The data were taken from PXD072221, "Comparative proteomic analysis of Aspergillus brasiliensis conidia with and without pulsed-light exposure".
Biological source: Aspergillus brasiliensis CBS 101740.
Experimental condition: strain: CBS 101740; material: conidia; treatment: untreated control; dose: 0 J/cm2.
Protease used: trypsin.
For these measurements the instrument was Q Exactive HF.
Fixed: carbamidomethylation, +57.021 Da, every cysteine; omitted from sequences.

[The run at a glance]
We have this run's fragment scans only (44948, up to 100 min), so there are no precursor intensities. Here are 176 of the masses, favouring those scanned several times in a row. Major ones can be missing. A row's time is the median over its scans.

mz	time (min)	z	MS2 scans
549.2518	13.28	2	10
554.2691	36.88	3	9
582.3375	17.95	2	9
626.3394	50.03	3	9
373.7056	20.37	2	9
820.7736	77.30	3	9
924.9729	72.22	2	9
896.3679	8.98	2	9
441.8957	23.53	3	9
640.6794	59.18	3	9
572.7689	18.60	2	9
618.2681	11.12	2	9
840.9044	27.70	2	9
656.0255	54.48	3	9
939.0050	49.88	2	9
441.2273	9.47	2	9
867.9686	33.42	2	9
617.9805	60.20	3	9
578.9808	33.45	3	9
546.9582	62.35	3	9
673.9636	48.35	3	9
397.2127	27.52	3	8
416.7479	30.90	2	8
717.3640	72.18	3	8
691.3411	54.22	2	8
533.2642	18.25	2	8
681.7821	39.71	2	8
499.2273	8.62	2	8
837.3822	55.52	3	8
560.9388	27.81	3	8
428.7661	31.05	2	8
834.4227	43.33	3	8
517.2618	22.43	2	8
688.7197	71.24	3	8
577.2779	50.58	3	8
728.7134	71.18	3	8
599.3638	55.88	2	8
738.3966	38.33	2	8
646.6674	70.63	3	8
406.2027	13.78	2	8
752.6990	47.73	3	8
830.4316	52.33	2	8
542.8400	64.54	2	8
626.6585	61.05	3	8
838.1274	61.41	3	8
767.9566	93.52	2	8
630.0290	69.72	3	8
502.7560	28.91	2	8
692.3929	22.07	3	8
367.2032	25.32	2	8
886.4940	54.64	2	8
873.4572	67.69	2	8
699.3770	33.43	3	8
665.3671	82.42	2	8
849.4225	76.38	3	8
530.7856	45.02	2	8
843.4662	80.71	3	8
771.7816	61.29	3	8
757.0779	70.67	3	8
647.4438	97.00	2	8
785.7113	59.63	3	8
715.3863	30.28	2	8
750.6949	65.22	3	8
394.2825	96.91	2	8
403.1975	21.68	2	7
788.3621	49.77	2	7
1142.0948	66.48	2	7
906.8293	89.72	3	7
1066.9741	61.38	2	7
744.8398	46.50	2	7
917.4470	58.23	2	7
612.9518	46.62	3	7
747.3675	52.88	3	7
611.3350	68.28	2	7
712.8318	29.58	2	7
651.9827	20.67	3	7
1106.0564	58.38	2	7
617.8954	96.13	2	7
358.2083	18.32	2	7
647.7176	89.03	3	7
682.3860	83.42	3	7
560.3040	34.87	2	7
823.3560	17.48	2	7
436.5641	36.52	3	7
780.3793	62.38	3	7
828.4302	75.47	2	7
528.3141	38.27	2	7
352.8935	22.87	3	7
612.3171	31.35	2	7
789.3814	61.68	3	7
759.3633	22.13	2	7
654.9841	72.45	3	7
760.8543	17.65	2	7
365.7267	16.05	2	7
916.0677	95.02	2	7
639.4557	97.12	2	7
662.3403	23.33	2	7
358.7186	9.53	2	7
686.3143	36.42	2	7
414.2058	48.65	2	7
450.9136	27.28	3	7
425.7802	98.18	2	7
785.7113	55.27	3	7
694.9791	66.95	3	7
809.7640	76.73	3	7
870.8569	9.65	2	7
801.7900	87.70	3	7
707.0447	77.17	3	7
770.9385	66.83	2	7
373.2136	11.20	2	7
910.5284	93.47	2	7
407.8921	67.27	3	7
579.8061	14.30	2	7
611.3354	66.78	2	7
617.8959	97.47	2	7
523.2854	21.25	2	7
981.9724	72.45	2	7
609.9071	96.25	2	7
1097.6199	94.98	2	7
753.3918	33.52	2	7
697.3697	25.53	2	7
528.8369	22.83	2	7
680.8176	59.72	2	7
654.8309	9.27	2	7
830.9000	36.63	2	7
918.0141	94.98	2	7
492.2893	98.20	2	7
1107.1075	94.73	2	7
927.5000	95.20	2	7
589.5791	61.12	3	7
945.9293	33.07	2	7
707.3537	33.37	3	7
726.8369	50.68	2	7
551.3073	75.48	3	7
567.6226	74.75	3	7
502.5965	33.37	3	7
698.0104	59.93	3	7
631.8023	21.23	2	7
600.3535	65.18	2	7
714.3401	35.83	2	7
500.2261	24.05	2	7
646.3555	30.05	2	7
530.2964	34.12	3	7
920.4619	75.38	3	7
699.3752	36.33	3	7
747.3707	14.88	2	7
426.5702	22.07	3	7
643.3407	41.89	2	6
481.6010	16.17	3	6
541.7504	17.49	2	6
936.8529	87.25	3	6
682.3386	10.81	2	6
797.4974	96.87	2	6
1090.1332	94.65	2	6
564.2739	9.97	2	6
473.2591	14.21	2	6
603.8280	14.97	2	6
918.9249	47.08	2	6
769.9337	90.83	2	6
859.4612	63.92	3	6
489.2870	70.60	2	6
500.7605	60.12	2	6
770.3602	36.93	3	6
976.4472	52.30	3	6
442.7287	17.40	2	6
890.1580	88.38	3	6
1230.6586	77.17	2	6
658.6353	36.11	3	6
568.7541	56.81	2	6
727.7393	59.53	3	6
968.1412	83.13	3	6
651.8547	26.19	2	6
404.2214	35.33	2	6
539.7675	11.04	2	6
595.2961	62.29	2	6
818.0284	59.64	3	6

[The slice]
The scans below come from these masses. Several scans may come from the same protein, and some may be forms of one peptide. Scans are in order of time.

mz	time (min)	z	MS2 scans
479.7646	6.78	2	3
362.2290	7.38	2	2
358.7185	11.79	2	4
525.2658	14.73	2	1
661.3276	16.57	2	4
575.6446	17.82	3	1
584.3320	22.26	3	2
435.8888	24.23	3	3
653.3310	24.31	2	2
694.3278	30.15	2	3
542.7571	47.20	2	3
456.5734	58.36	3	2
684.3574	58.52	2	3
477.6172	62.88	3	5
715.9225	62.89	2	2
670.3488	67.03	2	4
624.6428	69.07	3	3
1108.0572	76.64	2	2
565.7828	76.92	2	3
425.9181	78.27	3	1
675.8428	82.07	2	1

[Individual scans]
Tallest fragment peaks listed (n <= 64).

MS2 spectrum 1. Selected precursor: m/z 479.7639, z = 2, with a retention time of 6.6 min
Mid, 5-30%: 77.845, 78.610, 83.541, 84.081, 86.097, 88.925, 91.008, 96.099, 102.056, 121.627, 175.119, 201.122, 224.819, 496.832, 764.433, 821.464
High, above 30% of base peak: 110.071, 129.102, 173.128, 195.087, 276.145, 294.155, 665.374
Fragment assignments: 175.119 y_1 | 665.374 y_6 | 764.433 y_7 | 821.464 y_8 | 195.087 b_2 | 294.155 b_3 | 276.145 b_3-H2O | 110.071 immonium H
Peptide call: HGVPAPQPR
Chance of being right: 99%
Source protein: Stress response protein ish1 (ASPBRDRAFT_125142, A0A1L9UJN0)

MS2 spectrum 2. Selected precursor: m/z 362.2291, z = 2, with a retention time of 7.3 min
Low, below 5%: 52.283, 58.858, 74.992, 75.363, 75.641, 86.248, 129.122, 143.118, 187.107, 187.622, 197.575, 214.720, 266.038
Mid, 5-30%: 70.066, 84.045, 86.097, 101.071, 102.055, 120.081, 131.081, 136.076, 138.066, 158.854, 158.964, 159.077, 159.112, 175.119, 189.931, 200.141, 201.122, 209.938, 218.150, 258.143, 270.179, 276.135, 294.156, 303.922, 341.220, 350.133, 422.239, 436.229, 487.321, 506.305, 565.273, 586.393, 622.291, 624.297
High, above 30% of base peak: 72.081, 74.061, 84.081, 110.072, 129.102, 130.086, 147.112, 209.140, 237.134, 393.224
Fragment assignments: 147.112 y_1 | 218.150 y_2 | 487.321 y_5 | 586.393 y_6 | 237.134 b_2 | 294.156 b_3 | 393.224 b_4 | 506.305 b_5 | 129.102 y_1-H2O | 130.086 y_1-NH3 | 201.122 y_2-NH3 | 209.140 a_2 | 270.179 int GVL | 341.220 int GVLA | 72.081 immonium V | 84.081 immonium K-NH3 | 86.097 immonium L/I | 110.072 immonium H
Peptide call: HVGVLAK
Chance of being right: 99%
Source protein: Catalase (ASPBRDRAFT_35995, A0A1L9UYS1)

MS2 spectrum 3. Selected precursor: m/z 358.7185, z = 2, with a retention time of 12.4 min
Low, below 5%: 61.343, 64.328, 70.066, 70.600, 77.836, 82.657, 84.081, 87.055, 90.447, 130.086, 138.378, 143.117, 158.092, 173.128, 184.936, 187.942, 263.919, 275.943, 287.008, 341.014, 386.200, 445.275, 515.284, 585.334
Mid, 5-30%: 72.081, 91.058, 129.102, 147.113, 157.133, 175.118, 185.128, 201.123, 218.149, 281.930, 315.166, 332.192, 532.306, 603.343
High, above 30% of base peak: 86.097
Fragment assignments: 147.113 y_1 | 218.149 y_2 | 332.192 y_3 | 445.275 y_4 | 532.306 y_5 | 603.343 y_6 | 185.128 b_2 | 129.102 y_1-H2O | 130.086 y_1-NH3 | 201.123 y_2-NH3 | 315.166 y_3-NH3 | 515.284 y_5-NH3 | 585.334 y_6-H2O | 157.133 a_2 | 386.200 int ASLN | 84.081 immonium K-NH3 | 86.097 immonium L/I | 87.055 immonium N
Peptide call: LASLNAK
Chance of being right: 99%
Source protein: Stress response protein ish1 (ASPBRDRAFT_125142, A0A1L9UJN0)

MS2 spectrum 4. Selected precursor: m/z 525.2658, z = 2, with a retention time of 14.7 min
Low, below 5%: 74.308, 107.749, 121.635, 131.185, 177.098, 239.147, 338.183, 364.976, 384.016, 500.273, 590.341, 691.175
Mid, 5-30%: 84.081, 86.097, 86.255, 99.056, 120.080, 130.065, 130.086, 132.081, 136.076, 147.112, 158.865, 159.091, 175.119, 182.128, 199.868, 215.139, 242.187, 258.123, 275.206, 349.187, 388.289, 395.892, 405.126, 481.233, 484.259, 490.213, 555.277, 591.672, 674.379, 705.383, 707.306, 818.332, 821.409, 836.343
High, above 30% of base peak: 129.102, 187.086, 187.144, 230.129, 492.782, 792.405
Fragment assignments: 147.112 y_1 | 275.206 y_2 | 388.289 y_3 | 590.341 y_5 | 792.405 y_7 | 258.123 b_2 | 129.102 y_1-H2O | 130.086 y_1-NH3 | 481.233 y_8-NH3++ | 230.129 a_2 | 405.126 int SDSD | 84.081 immonium K-NH3 | 86.097 immonium L/I | 159.091 immonium W
Peptide call: AWSDSDLKK
Chance of being right: 99%
Source protein: Stress response protein ish1 (ASPBRDRAFT_125142, A0A1L9UJN0)

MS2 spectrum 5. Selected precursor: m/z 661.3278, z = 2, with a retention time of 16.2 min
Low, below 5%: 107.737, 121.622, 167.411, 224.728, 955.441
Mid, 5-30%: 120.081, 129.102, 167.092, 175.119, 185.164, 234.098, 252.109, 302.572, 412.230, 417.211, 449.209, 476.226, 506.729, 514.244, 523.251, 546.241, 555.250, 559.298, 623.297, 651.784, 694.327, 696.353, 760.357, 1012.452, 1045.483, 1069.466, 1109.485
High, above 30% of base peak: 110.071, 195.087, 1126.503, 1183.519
Fragment assignments: 175.119 y_1 | 476.226 y_4 | 623.297 y_5 | 760.357 y_6 | 449.209 y_7++ | 1012.452 y_8 | 506.729 y_8++ | 1109.485 y_9 | 555.250 y_9++ | 412.230 y_4-CH4SO | 559.298 y_5-CH4SO | 696.353 y_6-CH4SO | 417.211 y_7-CH4SO++ | 523.251 y_9-CH4SO++ | 546.241 y_9-H2O++ | 185.164 a_2 | 110.071 immonium H | 120.081 immonium F
Peptide call: VIPDHHFPGM(+15.99)R
Chance of being right: 99%
Source protein: Catalase (ASPBRDRAFT_35995, A0A1L9UYS1)
Apparently also in the isolation window: HGGGGGGFGGGGFGSR (2+), giving 195.087 b_2 | 252.109 b_3 | 694.327 y_8 | 955.441 y_11 | 1126.503 y_14 | 1183.519 y_15

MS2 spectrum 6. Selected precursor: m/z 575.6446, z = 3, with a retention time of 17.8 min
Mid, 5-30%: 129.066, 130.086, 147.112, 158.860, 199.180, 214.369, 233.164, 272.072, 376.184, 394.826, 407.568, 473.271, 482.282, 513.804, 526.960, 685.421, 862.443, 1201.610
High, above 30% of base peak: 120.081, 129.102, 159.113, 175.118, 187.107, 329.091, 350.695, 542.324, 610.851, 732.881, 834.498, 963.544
Fragment assignments: 175.118 y_1 | 350.695 y_6++ | 513.804 y_9++ | 542.324 y_10++ | 610.851 y_11++ | 732.881 y_13++ | 376.184 b_3 | 233.164 a_2 | 120.081 immonium F
Peptide call: FLDEHGVKVPQGSRR
Chance of being right: 99%
Source protein: Stress response protein ish1 (ASPBRDRAFT_125142, A0A1L9UJN0)

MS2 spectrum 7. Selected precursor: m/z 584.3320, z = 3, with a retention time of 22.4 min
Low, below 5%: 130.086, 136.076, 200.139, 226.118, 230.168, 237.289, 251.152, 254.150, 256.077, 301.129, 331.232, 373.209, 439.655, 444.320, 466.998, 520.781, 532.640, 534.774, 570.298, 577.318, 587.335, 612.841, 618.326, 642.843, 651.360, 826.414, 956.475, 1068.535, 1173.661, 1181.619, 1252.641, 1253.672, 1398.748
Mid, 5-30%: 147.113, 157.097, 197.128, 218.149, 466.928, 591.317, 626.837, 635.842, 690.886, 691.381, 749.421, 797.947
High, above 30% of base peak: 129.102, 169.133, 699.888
Fragment assignments: 147.113 y_1 | 218.149 y_2 | 331.232 y_3 | 444.320 y_4 | 1173.661 y_10 | 587.335 y_10++ | 651.360 y_11++ | 699.888 y_12++ | 749.421 y_13++ | 797.947 y_14++ | 157.097 b_2 | 254.150 b_3 | 130.086 y_1-NH3 | 200.139 y_2-H2O | 642.843 y_11-NH3++ | 690.886 y_12-H2O++ | 691.381 y_12-NH3++ | 129.102 a_2 | 169.133 int VP-CO | 197.128 int VP | 226.118 int PQ
Peptide call: GVPVPQSNKRDELLAK
Chance of being right: 99%
Source protein: Stress response protein ish1 (ASPBRDRAFT_125142, A0A1L9UJN0)

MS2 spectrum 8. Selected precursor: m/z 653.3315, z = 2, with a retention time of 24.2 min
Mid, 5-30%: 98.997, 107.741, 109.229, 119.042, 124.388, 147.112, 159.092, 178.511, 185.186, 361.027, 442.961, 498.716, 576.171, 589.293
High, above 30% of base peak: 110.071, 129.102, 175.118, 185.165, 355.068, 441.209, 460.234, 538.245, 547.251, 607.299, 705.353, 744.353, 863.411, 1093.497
Against scan 5, the neutral mass is about 15.99 Da lighter. Shared peaks include that scan's y_1. Shifted by that mass, divided by the ion's charge: scan 5's y_4 to 460.234, y_5 to 607.299, y_6 to 744.353, y_7++ to 441.209, y_9 to 1093.497.
Fragment assignments: 175.118 y_1 | 460.234 y_4 | 607.299 y_5 | 744.353 y_6 | 441.209 y_7++ | 498.716 y_8++ | 1093.497 y_9 | 547.251 y_9++ | 538.245 y_9-H2O++ | 185.165 a_2 | 110.071 immonium H
Peptide call: VIPDHHFPGMR
Chance of being right: 99%
Source protein: Catalase (ASPBRDRAFT_35995, A0A1L9UYS1)

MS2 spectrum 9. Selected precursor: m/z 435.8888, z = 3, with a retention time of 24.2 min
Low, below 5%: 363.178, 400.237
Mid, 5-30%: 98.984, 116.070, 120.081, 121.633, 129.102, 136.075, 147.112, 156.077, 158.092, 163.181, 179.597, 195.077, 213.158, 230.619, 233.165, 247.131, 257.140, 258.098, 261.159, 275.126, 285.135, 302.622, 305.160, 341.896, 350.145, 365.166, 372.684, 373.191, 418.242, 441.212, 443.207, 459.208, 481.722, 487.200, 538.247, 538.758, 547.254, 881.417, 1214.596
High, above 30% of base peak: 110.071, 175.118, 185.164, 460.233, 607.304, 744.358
The same neutral mass as scan 8, in a different charge state and at about the same time. The peaks in common include that scan's y_1, y_4, y_5, y_6, y_7++ and y_9++.
Fragment assignments: 175.118 y_1 | 363.178 y_3 | 460.233 y_4 | 230.619 y_4++ | 607.304 y_5 | 744.358 y_6 | 372.684 y_6++ | 881.417 y_7 | 441.212 y_7++ | 547.254 y_9++ | 213.158 b_2 | 158.092 y_1-NH3 | 443.207 y_4-NH3 | 538.247 y_9-H2O++ | 185.164 a_2 | 247.131 int HH-CO | 257.140 int HF-CO | 275.126 int HH | 285.135 int HF | 350.145 int PDH | 487.200 int PDHH | 110.071 immonium H | 120.081 immonium F
Peptide call: VIPDHHFPGMR
Chance of being right: 99%
Source protein: Catalase (ASPBRDRAFT_35995, A0A1L9UYS1)

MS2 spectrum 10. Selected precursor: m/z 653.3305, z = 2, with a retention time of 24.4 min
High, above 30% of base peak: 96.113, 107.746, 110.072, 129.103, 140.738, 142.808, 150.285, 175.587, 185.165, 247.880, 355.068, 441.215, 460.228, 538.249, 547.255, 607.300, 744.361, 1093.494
Same neutral mass as scan 9, at another charge and at about the same time. Recurring here: that scan's y_4, y_5, y_6, y_7++ and y_9++.
Fragment assignments: 460.228 y_4 | 607.300 y_5 | 744.361 y_6 | 441.215 y_7++ | 1093.494 y_9 | 547.255 y_9++ | 538.249 y_9-H2O++ | 185.165 a_2 | 110.072 immonium H
Peptide call: VIPDHHFPGMR
Chance of being right: 99%
Source protein: Catalase (ASPBRDRAFT_35995, A0A1L9UYS1)

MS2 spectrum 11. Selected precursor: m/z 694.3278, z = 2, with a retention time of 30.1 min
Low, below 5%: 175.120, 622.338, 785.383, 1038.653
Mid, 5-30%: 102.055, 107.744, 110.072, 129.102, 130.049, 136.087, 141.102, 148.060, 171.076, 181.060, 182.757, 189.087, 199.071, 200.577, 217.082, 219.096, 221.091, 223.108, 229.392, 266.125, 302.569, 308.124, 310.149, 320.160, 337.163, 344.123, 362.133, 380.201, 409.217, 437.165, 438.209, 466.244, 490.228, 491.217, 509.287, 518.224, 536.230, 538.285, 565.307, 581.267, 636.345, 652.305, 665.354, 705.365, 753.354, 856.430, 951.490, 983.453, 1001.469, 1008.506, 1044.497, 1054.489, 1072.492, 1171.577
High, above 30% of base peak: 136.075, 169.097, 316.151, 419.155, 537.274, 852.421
Fragment assignments: 148.060 y_1 | 219.096 y_2 | 316.151 y_3 | 581.267 y_6 | 652.305 y_7 | 753.354 y_8 | 852.421 y_9 | 951.490 y_10 | 1008.506 y_11 | 1171.577 y_12 | 217.082 b_2 | 437.165 b_4 | 536.230 b_5 | 1001.469 b_10 | 1072.492 b_11 | 130.049 y_1-H2O | 199.071 b_2-H2O | 362.133 b_3-H2O | 419.155 b_4-H2O | 518.224 b_5-H2O | 983.453 b_10-H2O | 1054.489 b_11-H2O | 102.055 a_1 | 189.087 a_2 | 141.102 int AP-CO | 169.097 int AP | 221.091 int YG | 266.125 int AHG | 308.124 int SYG | 310.149 int TAH | 320.160 int YGV | 337.163 int AHGA | 409.217 int VTAH | 110.072 immonium H | 136.075 immonium Y
Peptide call: ESYGVVTAHGAPAE
Chance of being right: 99%
Source protein: Catalase (ASPBRDRAFT_35995, A0A1L9UYS1)

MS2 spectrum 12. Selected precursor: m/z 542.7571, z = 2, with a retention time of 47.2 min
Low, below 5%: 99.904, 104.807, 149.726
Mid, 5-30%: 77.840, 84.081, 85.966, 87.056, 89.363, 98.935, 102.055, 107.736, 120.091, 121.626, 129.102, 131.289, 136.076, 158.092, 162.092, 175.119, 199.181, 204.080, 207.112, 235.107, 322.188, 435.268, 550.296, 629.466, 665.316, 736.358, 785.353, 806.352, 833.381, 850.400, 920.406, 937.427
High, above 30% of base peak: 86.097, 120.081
Fragment assignments: 175.119 y_1 | 322.188 y_2 | 435.268 y_3 | 550.296 y_4 | 665.316 y_5 | 736.358 y_6 | 850.400 y_7 | 937.427 y_8 | 235.107 b_2 | 158.092 y_1-NH3 | 833.381 y_7-NH3 | 920.406 y_8-NH3 | 207.112 a_2 | 86.097 immonium L/I | 87.056 immonium N | 120.081 immonium F
Peptide call: FSNADDIFR
Chance of being right: 99%
Source protein: J domain-containing protein (ASPBRDRAFT_33243, A0A1L9UAE6)

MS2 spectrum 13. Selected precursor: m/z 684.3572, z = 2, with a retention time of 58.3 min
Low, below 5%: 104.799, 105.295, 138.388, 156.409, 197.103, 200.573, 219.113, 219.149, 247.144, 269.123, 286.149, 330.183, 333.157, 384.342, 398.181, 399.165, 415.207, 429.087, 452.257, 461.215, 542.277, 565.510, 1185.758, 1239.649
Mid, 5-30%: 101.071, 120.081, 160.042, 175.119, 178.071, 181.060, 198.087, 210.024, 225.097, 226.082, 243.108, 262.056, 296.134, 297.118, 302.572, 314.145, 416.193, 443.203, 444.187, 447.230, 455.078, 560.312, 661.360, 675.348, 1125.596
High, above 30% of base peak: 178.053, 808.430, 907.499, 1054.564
Fragment assignments: 175.119 y_1 | 447.230 y_4 | 560.312 y_5 | 661.360 y_6 | 808.430 y_7 | 907.499 y_8 | 1054.564 y_9 | 1125.596 y_10 | 1239.649 y_11 | 243.108 b_2 | 314.145 b_3 | 461.215 b_4 | 225.097 b_2-H2O | 226.082 b_2-NH3 | 296.134 b_3-H2O | 297.118 b_3-NH3 | 443.203 b_4-H2O | 444.187 b_4-NH3 | 542.277 b_5-H2O | 101.071 a_1 | 286.149 a_3 | 675.348 precursor-H2O++ | 219.113 int AF | 219.149 int FV-CO | 247.144 int FV | 333.157 int NAF | 120.081 immonium F
Peptide call: QNAFVFTIGSQR
Chance of being right: 99%
Source protein: Catalase (ASPBRDRAFT_35995, A0A1L9UYS1)

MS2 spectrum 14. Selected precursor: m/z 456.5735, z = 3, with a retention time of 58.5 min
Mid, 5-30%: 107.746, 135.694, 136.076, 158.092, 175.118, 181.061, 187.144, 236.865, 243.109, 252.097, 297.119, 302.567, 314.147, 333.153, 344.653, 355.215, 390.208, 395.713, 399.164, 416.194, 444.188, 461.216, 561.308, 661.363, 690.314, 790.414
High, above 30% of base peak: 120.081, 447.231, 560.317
The same neutral mass as scan 13, at another charge and at about the same time. Recurring here: that scan's b_2, b_3, b_4, y_1, y_4, y_5 and y_6.
Fragment assignments: 175.118 y_1 | 390.208 y_3 | 447.231 y_4 | 560.317 y_5 | 661.363 y_6 | 243.109 b_2 | 314.147 b_3 | 461.216 b_4 | 158.092 y_1-NH3 | 790.414 y_7-H2O | 395.713 y_7-H2O++ | 297.119 b_3-NH3 | 444.188 b_4-NH3 | 690.314 b_6-NH3 | 333.153 int NAF | 120.081 immonium F
Peptide call: QNAFVFTIGSQR
Chance of being right: 99%
Source protein: Catalase (ASPBRDRAFT_35995, A0A1L9UYS1)

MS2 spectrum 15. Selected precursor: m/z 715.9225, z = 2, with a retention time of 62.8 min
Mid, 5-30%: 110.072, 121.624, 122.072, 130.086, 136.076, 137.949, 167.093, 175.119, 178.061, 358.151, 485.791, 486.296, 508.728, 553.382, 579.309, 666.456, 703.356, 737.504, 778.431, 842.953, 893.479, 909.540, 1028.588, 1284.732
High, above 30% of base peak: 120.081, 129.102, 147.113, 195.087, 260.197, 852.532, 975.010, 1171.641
Fragment assignments: 147.113 y_1 | 260.197 y_2 | 579.309 y_5 | 553.382 b_5 | 666.456 b_6 | 737.504 b_7 | 852.532 b_8 | 909.540 b_9 | 1171.641 b_11 | 1284.732 b_12 | 129.102 y_1-H2O | 130.086 y_1-NH3 | 120.081 immonium F
Peptide call: RVAILIADGFDLK
Chance of being right: 99%
Source protein: Catalase (ASPBRDRAFT_35995, A0A1L9UYS1)

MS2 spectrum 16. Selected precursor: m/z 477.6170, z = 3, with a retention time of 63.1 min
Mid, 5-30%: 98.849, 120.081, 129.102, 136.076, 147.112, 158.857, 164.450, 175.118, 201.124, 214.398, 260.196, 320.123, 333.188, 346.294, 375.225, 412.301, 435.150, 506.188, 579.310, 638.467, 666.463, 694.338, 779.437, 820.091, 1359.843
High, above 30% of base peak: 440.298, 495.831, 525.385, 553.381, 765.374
The same neutral mass as scan 15, at another charge and at about the same time. The peaks in common include that scan's b_5, b_6, y_1, y_2 and y_5.
Fragment assignments: 147.112 y_1 | 260.196 y_2 | 375.225 y_3 | 579.310 y_5 | 694.338 y_6 | 765.374 y_7 | 440.298 b_4 | 553.381 b_5 | 666.463 b_6 | 129.102 y_1-H2O | 120.081 b_2-NH3++ | 412.301 a_4 | 525.385 a_5 | 638.467 a_6 | 320.123 int DGF | 435.150 int DGFD
Peptide call: RVAILIADGFDLK
Chance of being right: 99%
Source protein: Catalase (ASPBRDRAFT_35995, A0A1L9UYS1)

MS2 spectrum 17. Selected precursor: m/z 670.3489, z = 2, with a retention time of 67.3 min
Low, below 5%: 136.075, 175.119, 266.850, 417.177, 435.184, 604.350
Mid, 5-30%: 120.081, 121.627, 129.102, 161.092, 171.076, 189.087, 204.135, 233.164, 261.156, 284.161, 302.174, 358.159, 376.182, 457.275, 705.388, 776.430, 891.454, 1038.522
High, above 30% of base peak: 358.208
Fragment assignments: 204.135 y_2 | 261.156 y_3 | 358.208 y_4 | 457.275 y_5 | 604.350 y_6 | 705.388 y_7 | 776.430 y_8 | 891.454 y_9 | 1038.522 y_10 | 189.087 b_2 | 302.174 b_3 | 129.102 y_1-H2O | 171.076 b_2-H2O | 284.161 b_3-H2O | 161.092 a_2 | 435.184 int FDAT | 120.081 immonium F
Peptide call: STLFDATFVPGGK
Chance of being right: 99%
Source protein: Catalase (ASPBRDRAFT_35995, A0A1L9UYS1)

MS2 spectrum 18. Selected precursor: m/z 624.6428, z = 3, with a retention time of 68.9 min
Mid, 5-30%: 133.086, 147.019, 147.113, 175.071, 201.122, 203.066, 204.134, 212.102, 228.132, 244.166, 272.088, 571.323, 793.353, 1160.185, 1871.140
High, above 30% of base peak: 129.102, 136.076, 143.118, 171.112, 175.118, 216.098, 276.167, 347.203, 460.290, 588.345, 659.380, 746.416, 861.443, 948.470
Fragment assignments: 175.118 y_1 | 276.167 y_2 | 347.203 y_3 | 460.290 y_4 | 588.345 y_5 | 659.380 y_6 | 746.416 y_7 | 861.443 y_8 | 948.470 y_9 | 171.112 b_2 | 571.323 y_5-NH3 | 793.353 b_7-H2O | 143.118 a_2 | 175.071 int SD-CO | 201.122 int LS | 203.066 int SD | 216.098 int SQ | 136.076 immonium Y
Peptide call: GLSQFDYLSDSAQIATR
Chance of being right: 99%
Source protein: Catalase (ASPBRDRAFT_35995, A0A1L9UYS1)

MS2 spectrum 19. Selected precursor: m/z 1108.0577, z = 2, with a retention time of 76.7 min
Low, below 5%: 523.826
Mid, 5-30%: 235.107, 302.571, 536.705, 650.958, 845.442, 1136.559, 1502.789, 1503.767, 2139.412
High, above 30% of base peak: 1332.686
Fragment assignments: 845.442 y_8 | 1136.559 y_10 | 1332.686 y_12 | 1502.789 y_14 | 235.107 b_2
Peptide call: AYLDSYGIPVYQGSGINELR
Chance of being right: 90%
Source protein: Stress response protein ish1 (ASPBRDRAFT_125142, A0A1L9UJN0)

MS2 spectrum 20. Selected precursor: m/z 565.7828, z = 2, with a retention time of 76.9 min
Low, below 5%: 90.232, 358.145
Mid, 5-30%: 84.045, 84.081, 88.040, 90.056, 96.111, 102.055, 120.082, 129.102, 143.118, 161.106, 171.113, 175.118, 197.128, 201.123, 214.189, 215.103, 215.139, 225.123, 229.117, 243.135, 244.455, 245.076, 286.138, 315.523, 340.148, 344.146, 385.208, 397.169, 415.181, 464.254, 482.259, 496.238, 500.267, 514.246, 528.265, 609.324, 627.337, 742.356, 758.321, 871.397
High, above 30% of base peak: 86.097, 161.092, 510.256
Fragment assignments: 90.056 y_1 | 161.092 y_2 | 243.135 b_2 | 415.181 b_4 | 528.265 b_5 | 627.337 b_6 | 742.356 b_7 | 871.397 b_8 | 225.123 b_2-H2O | 340.148 b_3-H2O | 397.169 b_4-H2O | 510.256 b_5-H2O | 609.324 b_6-H2O | 102.055 a_1 | 215.139 a_2 | 500.267 a_5 | 143.118 int GL-CO | 171.113 int GL | 201.123 int LD-CO | 215.103 int VD | 229.117 int LD | 245.076 int DE | 286.138 int LDG | 344.146 int VDE | 385.208 int DGLV | 84.045 immonium E-H2O | 86.097 immonium L/I | 88.040 immonium D
Peptide call: ELDGLVDEVAA
Chance of being right: 99%
Source protein: Catalase (ASPBRDRAFT_35995, A0A1L9UYS1)

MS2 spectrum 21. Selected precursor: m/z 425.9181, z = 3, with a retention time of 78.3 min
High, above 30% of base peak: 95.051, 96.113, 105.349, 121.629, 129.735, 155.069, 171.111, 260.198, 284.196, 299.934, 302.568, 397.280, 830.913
Fragment assignments: 260.198 y_2 | 171.111 b_2 | 284.196 b_3 | 397.280 b_4
Peptide call: VAILIADGFDLK via the M+1 peak
Chance of being right: 80%
Source protein: Catalase (ASPBRDRAFT_35995, A0A1L9UYS1), if the peptide is right

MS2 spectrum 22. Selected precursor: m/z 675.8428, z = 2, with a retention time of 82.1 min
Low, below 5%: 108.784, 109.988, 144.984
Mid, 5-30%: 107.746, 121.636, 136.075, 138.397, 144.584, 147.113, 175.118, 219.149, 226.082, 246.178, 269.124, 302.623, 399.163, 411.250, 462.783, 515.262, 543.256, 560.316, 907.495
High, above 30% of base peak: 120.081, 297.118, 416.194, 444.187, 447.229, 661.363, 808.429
Compared with scan 14, this peptide measures about 17.03 Da lighter. The peaks in common include that scan's y_1, y_4, y_5 and y_6. Moved by the same mass: scan 14's b_2 to 226.082, b_3 to 297.118, b_4 to 444.187.
Fragment assignments: 175.118 y_1 | 447.229 y_4 | 560.316 y_5 | 661.363 y_6 | 808.429 y_7 | 907.495 y_8 | 226.082 b_2 | 297.118 b_3 | 444.187 b_4 | 543.256 b_5 | 269.124 a_3 | 416.194 a_4 | 515.262 a_5 | 120.081 immonium F
Peptide call: (-17.03)-QNAFVFTIGSQR
Chance of being right: 99%
Source protein: Catalase (ASPBRDRAFT_35995, A0A1L9UYS1)

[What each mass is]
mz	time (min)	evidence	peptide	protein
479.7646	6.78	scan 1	HGVPAPQPR	Stress response protein ish1 (A0A1L9UJN0)
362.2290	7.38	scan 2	HVGVLAK	Catalase (A0A1L9UYS1)
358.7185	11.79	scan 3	LASLNAK	Stress response protein ish1 (A0A1L9UJN0)
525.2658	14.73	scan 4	AWSDSDLKK	Stress response protein ish1 (A0A1L9UJN0)
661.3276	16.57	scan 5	VIPDHHFPGM(+15.99)R	Catalase (A0A1L9UYS1)
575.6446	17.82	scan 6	FLDEHGVKVPQGSRR	Stress response protein ish1 (A0A1L9UJN0)
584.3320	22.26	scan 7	GVPVPQSNKRDELLAK	Stress response protein ish1 (A0A1L9UJN0)
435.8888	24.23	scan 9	VIPDHHFPGMR	Catalase (A0A1L9UYS1)
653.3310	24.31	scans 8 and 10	VIPDHHFPGMR	Catalase (A0A1L9UYS1)
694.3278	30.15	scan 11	ESYGVVTAHGAPAE	Catalase (A0A1L9UYS1)
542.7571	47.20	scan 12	FSNADDIFR	J domain-containing protein (A0A1L9UAE6)
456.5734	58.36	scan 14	QNAFVFTIGSQR	Catalase (A0A1L9UYS1)
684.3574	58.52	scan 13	QNAFVFTIGSQR	Catalase (A0A1L9UYS1)
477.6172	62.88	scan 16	RVAILIADGFDLK	Catalase (A0A1L9UYS1)
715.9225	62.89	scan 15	RVAILIADGFDLK	Catalase (A0A1L9UYS1)
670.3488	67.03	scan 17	STLFDATFVPGGK	Catalase (A0A1L9UYS1)
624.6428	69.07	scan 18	GLSQFDYLSDSAQIATR	Catalase (A0A1L9UYS1)
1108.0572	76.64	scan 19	AYLDSYGIPVYQGSGINELR	Stress response protein ish1 (A0A1L9UJN0)
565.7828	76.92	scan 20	ELDGLVDEVAA	Catalase (A0A1L9UYS1)
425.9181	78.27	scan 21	VAILIADGFDLK via the M+1 peak (uncertain)	Catalase (A0A1L9UYS1), if the peptide is right
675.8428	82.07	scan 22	(-17.03)-QNAFVFTIGSQR	Catalase (A0A1L9UYS1)

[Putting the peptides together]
- Scans 1, 3, 4, 6, 7 and 19: 6 peptides of Stress response protein ish1 (ASPBRDRAFT_125142, A0A1L9UJN0). These scans cover residues 108-116, 186-192, 216-239, 318-333 and 428-447 of its 527 residues.
- Scans 2, 5, 8, 9, 10, 11, 13, 14, 15, 16, 17, 18, 20 and 22: 8 peptides of Catalase (ASPBRDRAFT_35995, A0A1L9UYS1). These scans cover residues 528-557, 569-580, 591-621, 668-681 and 713-723 of its 723 residues. Scan 21 may belong here too.